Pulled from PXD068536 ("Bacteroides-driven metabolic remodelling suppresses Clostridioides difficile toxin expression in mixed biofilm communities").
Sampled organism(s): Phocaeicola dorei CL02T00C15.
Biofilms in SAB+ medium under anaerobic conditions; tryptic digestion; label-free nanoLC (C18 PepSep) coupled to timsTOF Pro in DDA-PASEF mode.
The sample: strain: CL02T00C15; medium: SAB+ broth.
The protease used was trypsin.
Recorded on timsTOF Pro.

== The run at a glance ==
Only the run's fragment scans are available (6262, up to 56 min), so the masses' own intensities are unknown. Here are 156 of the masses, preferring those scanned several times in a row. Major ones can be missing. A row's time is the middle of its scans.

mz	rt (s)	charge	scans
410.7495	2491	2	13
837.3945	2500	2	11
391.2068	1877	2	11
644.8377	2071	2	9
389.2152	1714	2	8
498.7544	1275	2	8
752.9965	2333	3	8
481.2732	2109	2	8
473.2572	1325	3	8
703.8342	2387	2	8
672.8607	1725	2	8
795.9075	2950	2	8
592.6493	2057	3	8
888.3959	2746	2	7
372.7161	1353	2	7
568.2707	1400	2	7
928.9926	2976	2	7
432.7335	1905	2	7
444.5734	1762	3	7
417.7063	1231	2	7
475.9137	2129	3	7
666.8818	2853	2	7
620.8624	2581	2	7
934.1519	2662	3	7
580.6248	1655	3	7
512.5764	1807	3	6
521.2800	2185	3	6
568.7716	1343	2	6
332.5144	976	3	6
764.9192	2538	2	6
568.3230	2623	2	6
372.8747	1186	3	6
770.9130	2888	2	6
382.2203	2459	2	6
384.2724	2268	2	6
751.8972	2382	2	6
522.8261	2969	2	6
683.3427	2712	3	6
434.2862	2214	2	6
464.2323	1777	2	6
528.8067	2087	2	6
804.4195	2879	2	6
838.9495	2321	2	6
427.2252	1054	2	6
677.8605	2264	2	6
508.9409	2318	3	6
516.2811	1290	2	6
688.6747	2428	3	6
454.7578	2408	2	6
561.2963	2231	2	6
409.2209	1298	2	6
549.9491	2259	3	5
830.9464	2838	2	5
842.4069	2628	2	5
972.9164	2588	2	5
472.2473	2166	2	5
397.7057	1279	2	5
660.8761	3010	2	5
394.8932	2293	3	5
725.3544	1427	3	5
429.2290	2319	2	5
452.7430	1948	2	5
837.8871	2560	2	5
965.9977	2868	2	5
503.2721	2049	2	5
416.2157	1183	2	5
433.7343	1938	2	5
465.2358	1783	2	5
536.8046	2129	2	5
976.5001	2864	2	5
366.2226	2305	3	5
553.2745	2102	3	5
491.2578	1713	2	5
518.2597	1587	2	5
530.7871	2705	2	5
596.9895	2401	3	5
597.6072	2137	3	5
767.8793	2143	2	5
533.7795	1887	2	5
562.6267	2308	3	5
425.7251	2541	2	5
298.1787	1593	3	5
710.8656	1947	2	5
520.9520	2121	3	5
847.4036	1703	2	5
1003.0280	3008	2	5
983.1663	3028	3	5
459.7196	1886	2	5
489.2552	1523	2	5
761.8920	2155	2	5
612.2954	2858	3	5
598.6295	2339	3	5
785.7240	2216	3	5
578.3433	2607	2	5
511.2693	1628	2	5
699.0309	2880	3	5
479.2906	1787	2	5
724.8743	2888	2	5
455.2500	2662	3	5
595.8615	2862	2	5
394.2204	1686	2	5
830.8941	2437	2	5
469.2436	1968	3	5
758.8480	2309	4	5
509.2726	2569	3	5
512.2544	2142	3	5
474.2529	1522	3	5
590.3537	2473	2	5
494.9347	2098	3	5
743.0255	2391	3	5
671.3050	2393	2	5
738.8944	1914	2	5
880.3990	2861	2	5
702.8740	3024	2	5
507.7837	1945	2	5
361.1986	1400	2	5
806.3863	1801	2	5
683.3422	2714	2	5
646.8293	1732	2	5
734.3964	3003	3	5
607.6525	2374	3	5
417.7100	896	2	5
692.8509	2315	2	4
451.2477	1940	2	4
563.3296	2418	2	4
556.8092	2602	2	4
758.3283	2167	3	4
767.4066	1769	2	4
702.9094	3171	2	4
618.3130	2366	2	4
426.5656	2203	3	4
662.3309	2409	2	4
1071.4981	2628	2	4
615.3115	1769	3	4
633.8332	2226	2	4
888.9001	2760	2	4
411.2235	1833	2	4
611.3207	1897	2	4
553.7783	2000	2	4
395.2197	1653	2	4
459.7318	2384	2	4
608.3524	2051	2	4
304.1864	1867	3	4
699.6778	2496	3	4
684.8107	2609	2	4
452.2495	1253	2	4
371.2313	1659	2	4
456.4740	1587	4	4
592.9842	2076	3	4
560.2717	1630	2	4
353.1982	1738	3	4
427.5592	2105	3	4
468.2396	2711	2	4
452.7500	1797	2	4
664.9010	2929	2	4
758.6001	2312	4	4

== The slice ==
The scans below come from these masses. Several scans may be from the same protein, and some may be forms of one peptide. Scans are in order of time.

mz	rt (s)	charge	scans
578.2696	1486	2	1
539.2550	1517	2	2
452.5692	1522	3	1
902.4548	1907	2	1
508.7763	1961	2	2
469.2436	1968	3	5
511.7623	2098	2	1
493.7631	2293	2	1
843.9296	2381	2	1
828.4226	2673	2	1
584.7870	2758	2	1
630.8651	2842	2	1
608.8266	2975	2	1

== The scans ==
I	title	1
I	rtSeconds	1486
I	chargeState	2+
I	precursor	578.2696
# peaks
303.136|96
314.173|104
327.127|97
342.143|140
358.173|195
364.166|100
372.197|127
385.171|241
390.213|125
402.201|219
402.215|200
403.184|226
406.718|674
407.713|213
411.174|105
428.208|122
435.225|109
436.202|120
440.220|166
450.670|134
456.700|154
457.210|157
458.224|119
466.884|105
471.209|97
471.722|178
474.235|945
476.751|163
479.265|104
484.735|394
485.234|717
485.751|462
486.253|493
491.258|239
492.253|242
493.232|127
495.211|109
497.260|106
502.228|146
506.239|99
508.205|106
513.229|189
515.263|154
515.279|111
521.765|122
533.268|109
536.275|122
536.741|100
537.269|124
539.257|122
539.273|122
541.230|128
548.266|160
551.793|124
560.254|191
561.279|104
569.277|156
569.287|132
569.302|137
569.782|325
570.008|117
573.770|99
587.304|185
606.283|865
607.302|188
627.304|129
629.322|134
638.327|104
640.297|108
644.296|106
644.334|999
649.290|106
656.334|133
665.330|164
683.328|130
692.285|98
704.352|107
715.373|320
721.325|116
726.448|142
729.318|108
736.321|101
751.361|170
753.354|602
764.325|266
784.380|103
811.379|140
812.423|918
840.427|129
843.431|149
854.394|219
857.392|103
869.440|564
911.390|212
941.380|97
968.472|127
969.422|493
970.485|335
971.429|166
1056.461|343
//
Matched peaks: y3-H2O+ (372.197) | b4-H2O+ (385.171) | y3+ (390.213) | b4+ (403.184) | y4-NH3+ (474.235) | y4+ (491.258) | y5+ (606.283) | y6-NH3+ (736.321) | y6+ (753.354) | y7+ (854.394) | y8+ (969.422) | y9+ (1056.461)
Candidate: VSDTFDTTNR (0.99)

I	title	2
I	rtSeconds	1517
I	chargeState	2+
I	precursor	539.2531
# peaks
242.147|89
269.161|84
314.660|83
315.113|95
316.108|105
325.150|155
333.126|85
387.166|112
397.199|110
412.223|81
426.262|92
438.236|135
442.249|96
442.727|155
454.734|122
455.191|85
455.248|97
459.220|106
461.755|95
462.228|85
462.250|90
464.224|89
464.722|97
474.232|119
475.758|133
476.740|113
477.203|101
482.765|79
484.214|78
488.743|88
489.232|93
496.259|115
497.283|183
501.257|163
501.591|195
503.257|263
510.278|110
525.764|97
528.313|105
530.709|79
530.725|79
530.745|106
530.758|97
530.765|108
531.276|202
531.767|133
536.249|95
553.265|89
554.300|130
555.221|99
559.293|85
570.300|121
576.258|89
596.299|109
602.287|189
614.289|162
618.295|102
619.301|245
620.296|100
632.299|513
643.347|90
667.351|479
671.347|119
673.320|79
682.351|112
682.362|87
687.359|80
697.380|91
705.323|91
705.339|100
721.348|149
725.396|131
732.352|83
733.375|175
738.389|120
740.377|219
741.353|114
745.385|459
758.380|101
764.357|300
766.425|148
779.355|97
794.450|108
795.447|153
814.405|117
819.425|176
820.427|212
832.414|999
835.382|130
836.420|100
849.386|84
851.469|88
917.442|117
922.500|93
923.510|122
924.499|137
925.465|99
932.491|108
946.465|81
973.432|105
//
Matched peaks: b3-H2O+ (315.113) | b3+ (333.126) | y4+ (503.257) | prec-NH3++ (530.745) | y5-H2O+ (614.289) | y5+ (632.299) | y6+ (745.385) | y7-H2O+ (814.405) | y7+ (832.414)
Candidate: NMSIEEQAR (0.99)

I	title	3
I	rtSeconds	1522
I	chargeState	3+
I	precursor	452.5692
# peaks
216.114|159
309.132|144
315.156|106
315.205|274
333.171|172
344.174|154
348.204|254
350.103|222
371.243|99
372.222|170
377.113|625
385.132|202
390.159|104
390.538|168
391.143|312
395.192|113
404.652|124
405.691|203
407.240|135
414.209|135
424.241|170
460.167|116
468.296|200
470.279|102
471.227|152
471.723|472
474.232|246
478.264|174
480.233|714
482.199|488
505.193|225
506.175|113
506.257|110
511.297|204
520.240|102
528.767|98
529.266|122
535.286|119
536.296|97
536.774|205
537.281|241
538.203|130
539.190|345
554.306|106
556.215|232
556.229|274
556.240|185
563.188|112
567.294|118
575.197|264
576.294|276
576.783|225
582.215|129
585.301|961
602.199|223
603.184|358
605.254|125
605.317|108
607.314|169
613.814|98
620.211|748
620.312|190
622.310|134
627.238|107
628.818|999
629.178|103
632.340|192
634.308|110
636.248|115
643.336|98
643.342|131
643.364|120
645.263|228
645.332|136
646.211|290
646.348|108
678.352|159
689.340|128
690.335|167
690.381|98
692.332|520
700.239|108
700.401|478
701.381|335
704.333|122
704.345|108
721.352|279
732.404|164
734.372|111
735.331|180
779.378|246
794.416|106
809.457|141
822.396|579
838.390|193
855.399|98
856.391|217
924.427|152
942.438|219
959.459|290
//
Matched peaks: y3+ (315.205) | int(PLH) (348.204) | y10+++ (390.538) | y8-H2O++ (471.227) | y8-NH3++ (471.723) | y4+ (478.264) | y8++ (480.233) | int(HTNE) (482.199) | y9++ (536.774) | y10-H2O++ (576.294) | y10-NH3++ (576.783) | y10++ (585.301) | y5+ (607.314) | y11-NH3++ (620.312) | y11++ (628.818) | prec++ (678.352) | int(PLHTNE) (692.332) | y6-NH3+ (704.333) | y6+ (721.352) | y7+ (822.396) | y8-NH3+ (942.438) | y8+ (959.459)
Candidate: VSPLHTNEYPAK (0.99)

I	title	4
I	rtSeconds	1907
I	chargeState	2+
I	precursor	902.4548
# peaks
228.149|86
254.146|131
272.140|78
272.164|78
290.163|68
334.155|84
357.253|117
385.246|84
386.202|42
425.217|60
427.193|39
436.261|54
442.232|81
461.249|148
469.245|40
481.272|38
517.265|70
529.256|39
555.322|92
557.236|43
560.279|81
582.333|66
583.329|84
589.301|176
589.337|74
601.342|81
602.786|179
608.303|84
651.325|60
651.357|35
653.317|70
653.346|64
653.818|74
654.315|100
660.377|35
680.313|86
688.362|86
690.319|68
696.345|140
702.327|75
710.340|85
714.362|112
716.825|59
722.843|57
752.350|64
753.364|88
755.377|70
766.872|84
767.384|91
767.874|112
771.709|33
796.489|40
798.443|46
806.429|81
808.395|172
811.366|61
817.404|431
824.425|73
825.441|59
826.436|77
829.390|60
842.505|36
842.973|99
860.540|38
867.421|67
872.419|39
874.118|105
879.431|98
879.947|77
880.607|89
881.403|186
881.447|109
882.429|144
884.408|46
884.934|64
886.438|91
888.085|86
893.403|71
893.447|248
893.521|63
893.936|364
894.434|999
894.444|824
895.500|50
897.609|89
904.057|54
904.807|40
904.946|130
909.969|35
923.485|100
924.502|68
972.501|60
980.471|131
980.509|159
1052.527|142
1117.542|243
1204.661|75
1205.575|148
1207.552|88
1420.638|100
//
Matched peaks: b3-H2O+ (254.146) | y2-NH3+ (272.140) | b3+ (272.164) | b4+ (385.246) | int(TSHV) (425.217) | y4+ (461.249) | b5-H2O+ (481.272) | b6-H2O+ (582.333) | y5+ (589.301) | y10++ (602.786) | b11++ (608.303) | y11++ (653.317) | y11++ isotope (653.818) | y11++ 2nd isotope (654.315) | y12++ (710.340) | b13++ (722.843) | y13++ (766.872) | b8-H2O+ (806.429) | y14-H2O++ (808.395) | y14++ (817.404) | b8+ (824.425) | y7+ (881.403) | prec-H2O++ (893.447) | prec-NH3++ (893.936) | a9+ (895.500) | b9+ (923.485) | y8+ (980.471) | b10+ (1052.527) | y9+ (1117.542)
Candidate: GITINTSHVEYQTANR (0.99)

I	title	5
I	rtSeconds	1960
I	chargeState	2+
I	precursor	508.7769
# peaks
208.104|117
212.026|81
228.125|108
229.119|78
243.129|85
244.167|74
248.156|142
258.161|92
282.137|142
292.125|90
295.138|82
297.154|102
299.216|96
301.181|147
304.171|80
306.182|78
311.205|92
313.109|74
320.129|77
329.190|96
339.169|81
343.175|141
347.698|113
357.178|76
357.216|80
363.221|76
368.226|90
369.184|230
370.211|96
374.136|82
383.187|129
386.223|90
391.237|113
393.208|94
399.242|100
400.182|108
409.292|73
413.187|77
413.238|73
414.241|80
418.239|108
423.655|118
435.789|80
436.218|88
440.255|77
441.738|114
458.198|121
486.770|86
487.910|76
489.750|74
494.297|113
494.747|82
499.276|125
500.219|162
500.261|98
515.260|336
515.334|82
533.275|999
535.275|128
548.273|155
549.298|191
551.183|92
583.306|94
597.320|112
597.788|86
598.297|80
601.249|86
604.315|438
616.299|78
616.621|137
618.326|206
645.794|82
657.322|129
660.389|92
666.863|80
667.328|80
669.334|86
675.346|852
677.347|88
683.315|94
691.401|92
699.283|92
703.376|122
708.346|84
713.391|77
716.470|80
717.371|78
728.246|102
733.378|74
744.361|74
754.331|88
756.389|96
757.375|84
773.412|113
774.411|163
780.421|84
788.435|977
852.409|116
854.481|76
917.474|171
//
Matched peaks: b2+ (229.119) | y2+ (248.156) | int(AAPG) (297.154) | b4+ (413.238) | y4+ (436.218) | prec-NH3++ (500.261) | y5-H2O+ (515.260) | y5+ (533.275) | y6+ (604.315) | y7+ (675.346) | y8+ (788.435) | y9+ (917.474)
Candidate: VELAAPGMTK (0.99)

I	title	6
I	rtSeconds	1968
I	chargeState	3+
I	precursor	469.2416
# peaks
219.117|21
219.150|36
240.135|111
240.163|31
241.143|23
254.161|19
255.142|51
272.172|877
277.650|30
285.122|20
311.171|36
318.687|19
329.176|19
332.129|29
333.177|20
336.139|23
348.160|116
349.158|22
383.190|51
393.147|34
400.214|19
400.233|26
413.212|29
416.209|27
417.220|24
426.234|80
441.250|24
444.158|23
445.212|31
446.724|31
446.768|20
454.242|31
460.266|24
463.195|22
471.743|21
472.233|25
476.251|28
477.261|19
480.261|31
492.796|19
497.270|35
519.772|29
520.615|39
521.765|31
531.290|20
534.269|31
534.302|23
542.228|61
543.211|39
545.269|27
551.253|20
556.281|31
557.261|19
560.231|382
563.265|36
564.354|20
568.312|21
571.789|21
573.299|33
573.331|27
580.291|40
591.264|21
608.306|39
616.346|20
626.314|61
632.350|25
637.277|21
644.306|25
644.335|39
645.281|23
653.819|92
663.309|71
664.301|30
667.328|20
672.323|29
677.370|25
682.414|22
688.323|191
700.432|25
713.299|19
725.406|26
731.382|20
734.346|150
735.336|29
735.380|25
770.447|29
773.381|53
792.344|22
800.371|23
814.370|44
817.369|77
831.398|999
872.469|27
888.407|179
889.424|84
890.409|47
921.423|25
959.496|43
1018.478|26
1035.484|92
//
Matched peaks: a2+ (219.150) | y2-H2O+ (254.161) | y2-NH3+ (255.142) | y2+ (272.172) | y7++ (416.209) | int(AEKP) (426.234) | y8-NH3++ (471.743) | int(FAEK) (476.251) | y4+ (534.269) | y10++ (580.291) | y11++ (653.819) | y5+ (663.309) | b7-H2O+ (725.406) | y6+ (734.346) | y7-NH3+ (814.370) | y7+ (831.398) | y8+ (959.496)
Candidate: VFAEKPAEFDPR (0.99)

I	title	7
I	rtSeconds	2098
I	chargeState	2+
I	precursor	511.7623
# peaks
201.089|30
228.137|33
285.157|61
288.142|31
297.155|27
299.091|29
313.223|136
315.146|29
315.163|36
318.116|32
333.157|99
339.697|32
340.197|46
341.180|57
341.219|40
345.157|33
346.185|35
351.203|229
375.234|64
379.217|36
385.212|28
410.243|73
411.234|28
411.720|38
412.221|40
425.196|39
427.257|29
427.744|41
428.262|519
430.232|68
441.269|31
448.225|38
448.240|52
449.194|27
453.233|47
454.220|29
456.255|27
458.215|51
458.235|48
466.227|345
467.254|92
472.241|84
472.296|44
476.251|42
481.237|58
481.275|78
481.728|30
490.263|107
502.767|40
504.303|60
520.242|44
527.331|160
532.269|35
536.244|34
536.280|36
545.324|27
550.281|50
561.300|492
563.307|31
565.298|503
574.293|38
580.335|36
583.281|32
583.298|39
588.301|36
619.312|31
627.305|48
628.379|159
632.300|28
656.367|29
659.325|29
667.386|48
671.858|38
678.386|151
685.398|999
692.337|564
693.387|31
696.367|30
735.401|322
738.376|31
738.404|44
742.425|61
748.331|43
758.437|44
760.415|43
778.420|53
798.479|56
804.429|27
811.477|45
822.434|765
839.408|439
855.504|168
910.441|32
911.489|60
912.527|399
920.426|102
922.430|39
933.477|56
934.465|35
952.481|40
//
Matched peaks: b2+ (201.089) | y6++ (339.697) | y3+ (351.203) | y8++ (411.720) | y8++ isotope (412.221) | y4-H2O+ (448.225) | y4-NH3+ (449.194) | y4+ (466.227) | y9++ (476.251) | y5+ (565.298) | y6+ (678.386) | y7+ (735.401) | y8-H2O+ (804.429) | y8+ (822.434) | y9-H2O+ (933.477) | y9-NH3+ (934.465)
Candidate: AESGIVDFGK (0.99)

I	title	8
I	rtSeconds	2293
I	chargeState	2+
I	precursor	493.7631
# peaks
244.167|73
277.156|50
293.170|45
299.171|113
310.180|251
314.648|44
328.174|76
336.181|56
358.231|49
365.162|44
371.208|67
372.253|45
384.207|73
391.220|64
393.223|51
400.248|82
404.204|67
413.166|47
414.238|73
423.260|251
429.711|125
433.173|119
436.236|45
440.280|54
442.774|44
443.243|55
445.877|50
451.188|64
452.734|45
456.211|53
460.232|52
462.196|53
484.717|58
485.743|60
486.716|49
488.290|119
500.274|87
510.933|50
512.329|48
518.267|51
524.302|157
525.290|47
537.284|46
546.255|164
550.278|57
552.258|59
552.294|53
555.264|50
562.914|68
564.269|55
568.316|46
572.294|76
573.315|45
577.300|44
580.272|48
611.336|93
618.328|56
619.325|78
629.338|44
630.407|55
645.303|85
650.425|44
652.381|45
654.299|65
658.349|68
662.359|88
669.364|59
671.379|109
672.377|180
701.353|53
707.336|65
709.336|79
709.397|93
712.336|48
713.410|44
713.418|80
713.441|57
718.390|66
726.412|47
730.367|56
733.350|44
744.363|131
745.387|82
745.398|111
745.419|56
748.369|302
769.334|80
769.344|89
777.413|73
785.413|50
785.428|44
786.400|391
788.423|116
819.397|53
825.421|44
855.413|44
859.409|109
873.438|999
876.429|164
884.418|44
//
Matched peaks: y2+ (310.180) | y3+ (423.260) | y4+ (524.302) | b5-H2O+ (546.255) | b5+ (564.269) | y5+ (671.379) | y6+ (786.400) | y7-H2O+ (855.413) | y7+ (873.438)
Candidate: ISDFTIYK (0.99)

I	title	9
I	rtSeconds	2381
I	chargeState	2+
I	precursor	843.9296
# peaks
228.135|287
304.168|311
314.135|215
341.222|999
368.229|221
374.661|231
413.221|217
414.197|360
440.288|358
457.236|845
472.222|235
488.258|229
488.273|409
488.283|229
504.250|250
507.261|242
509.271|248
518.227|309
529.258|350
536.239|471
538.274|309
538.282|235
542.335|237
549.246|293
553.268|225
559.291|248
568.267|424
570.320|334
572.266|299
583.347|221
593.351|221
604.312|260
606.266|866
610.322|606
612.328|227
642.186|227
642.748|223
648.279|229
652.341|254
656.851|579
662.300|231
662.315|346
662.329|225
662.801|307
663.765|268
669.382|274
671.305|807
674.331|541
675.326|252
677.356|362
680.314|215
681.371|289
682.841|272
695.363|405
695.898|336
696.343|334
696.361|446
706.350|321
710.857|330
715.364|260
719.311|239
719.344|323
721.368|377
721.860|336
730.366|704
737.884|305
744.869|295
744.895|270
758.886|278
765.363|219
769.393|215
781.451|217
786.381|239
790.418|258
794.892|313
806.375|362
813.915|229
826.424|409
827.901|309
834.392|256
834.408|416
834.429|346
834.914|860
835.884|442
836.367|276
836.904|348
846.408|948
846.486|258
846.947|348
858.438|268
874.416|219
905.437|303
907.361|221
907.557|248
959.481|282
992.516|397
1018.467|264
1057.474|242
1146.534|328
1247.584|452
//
Matched peaks: b2+ (228.135) | b3+ (341.222) | b4+ (440.288) | y4+ (549.246) | y5+ (606.266) | b7+ (669.382) | y6+ (719.344) | y14-H2O++ (721.368) | y14-NH3++ (721.860) | y14++ (730.366) | prec-H2O++ (834.914) | y9+ (1018.467) | y11+ (1146.534) | y12+ (1247.584)
Candidate: NILVTGANGQLGNEMR (0.99)

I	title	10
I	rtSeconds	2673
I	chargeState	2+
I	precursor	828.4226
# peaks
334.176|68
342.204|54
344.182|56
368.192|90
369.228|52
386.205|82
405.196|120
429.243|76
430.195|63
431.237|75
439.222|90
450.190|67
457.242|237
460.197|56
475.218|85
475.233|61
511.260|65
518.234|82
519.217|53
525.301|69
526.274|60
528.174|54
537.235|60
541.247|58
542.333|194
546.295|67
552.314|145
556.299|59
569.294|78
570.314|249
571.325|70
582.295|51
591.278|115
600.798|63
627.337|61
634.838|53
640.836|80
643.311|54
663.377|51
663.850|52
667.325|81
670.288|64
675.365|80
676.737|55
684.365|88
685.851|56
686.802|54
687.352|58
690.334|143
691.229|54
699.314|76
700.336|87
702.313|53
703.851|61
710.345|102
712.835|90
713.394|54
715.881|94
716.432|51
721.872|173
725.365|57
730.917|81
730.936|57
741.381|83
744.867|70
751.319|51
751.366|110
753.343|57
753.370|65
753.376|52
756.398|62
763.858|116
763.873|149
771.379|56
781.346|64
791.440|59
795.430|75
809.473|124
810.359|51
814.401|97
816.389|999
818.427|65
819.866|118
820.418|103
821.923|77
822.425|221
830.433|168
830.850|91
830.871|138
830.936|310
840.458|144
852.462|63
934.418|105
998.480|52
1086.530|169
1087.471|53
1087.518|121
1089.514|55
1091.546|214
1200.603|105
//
Matched peaks: b5-H2O+ (368.192) | b5+ (386.205) | y3+ (405.196) | a6+ (429.243) | b6-H2O+ (439.222) | b6+ (457.242) | b7-H2O+ (552.314) | y4+ (591.278) | int(PQWEE) (670.288) | b8+ (684.365) | y5-NH3+ (702.313) | a9+ (713.394) | b9+ (741.381) | y14++ (756.398) | y6+ (816.389) | b10+ (840.458) | y9+ (1086.530)
Candidate: GSALGALNGVPQWEEK (0.99)

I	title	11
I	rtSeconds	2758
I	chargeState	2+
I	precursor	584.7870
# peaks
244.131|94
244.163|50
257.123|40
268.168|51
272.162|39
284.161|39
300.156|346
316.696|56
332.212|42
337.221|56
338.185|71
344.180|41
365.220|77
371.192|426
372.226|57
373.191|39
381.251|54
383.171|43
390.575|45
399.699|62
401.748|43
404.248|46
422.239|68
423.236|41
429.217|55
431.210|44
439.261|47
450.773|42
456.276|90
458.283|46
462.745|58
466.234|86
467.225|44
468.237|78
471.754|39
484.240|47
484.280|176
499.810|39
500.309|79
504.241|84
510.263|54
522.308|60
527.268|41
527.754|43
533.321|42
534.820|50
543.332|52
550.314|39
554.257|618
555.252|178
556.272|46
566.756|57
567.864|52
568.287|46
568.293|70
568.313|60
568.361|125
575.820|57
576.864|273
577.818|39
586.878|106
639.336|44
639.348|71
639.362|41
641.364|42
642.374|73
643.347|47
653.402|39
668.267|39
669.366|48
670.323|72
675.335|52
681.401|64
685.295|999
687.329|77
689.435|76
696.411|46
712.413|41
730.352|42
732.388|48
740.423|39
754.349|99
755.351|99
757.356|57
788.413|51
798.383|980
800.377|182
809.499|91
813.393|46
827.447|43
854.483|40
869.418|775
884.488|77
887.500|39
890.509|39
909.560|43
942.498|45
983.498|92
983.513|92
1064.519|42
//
Matched peaks: a3+ (272.162) | b3+ (300.156) | y2+ (338.185) | b4+ (371.192) | y6++ (399.699) | y3+ (467.225) | b5+ (484.280) | y9++ (527.268) | y4+ (554.257) | y5-NH3+ (668.267) | y5+ (685.295) | y6+ (798.383) | y7+ (869.418)
Candidate: DALALMSEYR (0.99)

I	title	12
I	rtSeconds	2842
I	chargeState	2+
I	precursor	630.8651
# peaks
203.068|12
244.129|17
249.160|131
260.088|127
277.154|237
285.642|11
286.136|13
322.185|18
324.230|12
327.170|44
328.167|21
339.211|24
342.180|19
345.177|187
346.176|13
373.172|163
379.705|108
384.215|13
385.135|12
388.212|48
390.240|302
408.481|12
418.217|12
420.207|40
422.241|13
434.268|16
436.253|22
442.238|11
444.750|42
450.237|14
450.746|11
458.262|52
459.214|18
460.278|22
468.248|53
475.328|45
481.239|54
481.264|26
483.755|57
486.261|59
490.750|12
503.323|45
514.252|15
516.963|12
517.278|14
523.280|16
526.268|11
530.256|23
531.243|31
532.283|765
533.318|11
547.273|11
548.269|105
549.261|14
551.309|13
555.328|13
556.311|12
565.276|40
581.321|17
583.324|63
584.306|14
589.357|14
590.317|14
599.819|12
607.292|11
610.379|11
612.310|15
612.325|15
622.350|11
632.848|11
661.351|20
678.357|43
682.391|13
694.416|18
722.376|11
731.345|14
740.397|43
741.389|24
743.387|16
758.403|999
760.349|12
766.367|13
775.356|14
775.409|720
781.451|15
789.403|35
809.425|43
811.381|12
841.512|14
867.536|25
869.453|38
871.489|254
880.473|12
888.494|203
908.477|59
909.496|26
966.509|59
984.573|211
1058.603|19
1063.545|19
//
Matched peaks: a2+ (249.160) | b2+ (277.154) | int(LLP) (324.230) | y7++ (379.705) | b3+ (390.240) | y4+ (420.207) | y8++ (436.253) | int(PIQE) (468.248) | a4+ (475.328) | b4+ (503.323) | y5-H2O+ (530.256) | y5-NH3+ (531.243) | y5+ (548.269) | prec-NH3++ (622.350) | y6+ (661.351) | y7-H2O+ (740.397) | y7-NH3+ (741.389) | y7+ (758.403) | b7+ (841.512) | y8+ (871.489) | y9+ (984.573)
Candidate: YLLLPIQEGSK (0.99)

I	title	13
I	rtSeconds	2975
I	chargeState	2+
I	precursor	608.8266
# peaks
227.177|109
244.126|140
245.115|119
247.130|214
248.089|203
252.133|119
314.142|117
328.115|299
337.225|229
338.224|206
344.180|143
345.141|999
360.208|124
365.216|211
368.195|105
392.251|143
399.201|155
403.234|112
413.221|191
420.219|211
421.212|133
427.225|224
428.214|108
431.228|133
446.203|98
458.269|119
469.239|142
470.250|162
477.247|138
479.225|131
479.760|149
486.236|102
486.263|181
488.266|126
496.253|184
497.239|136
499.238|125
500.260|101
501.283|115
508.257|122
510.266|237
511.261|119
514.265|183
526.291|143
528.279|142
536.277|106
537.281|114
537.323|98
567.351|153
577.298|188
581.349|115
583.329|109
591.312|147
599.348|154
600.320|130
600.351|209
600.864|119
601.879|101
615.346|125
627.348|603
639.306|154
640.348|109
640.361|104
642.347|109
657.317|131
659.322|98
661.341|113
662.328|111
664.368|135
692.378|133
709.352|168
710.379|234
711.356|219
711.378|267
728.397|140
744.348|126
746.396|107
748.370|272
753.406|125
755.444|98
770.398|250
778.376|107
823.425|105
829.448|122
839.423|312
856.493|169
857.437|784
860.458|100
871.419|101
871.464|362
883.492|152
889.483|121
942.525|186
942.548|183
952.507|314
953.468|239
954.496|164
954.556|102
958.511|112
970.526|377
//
Matched peaks: y2+ (247.130) | int(ITE) (344.180) | b5-H2O+ (368.195) | b6-H2O+ (496.253) | b6-NH3+ (497.239) | b6+ (514.265) | prec-NH3++ (600.320) | b7+ (627.348) | b8-H2O+ (710.379) | b8+ (728.397) | a9+ (829.448) | b9-H2O+ (839.423) | b9+ (857.437) | a10+ (942.525) | b10-H2O+ (952.507) | b10+ (970.526)
Candidate: TVGAGQITELLD (0.90)

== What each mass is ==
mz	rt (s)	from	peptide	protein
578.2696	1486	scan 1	VSDTFDTTNR	DUF4980 domain-containing protein (A0A412YWY6)
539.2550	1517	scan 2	NMSIEEQAR	guaB
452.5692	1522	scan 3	VSPLHTNEYPAK	rfbD
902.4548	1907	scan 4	GITINTSHVEYQTANR	tuf
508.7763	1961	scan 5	VELAAPGMTK	Hsp20 family protein (A0A4R4GLT7)
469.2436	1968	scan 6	VFAEKPAEFDPR	Class II fructose-1,6-bisphosphate aldolase (A0A076IW67)
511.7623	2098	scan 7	AESGIVDFGK	DUF4980 domain-containing protein (A0A412YWY6)
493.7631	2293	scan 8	ISDFTIYK	DUF4980 domain-containing protein (A0A412YWY6)
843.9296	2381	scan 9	NILVTGANGQLGNEMR	rfbD
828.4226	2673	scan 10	GSALGALNGVPQWEEK	tuf
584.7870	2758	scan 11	DALALMSEYR	guaB
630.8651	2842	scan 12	YLLLPIQEGSK	DUF4980 domain-containing protein (A0A412YWY6)
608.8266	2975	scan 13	TVGAGQITELLD	tuf

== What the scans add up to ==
- Scans 1, 7, 8 and 12: 4 peptides of DUF4980 domain-containing protein (DWW04_18740, A0A412YWY6). These scans cover residues 48-58, 117-126, 521-530 and 617-624 of its 627 residues.
- Scans 2 and 11: 2 peptides of Inosine-5'-monophosphate dehydrogenase (guaB, A0A076IWM3). These scans cover residues 77-85 and 112-121 of its 491 residues.
- Scans 3 and 9: 2 peptides of dTDP-4-dehydrorhamnose reductase (rfbD, A0A076IS79). These scans cover residues 3-18 and 236-247 of its 285 residues.
- Scans 4, 10 and 13: 3 peptides of Elongation factor Tu (tuf, A0A076J1Z5). These scans cover residues 60-75, 173-188 and 383-394 of its 394 residues.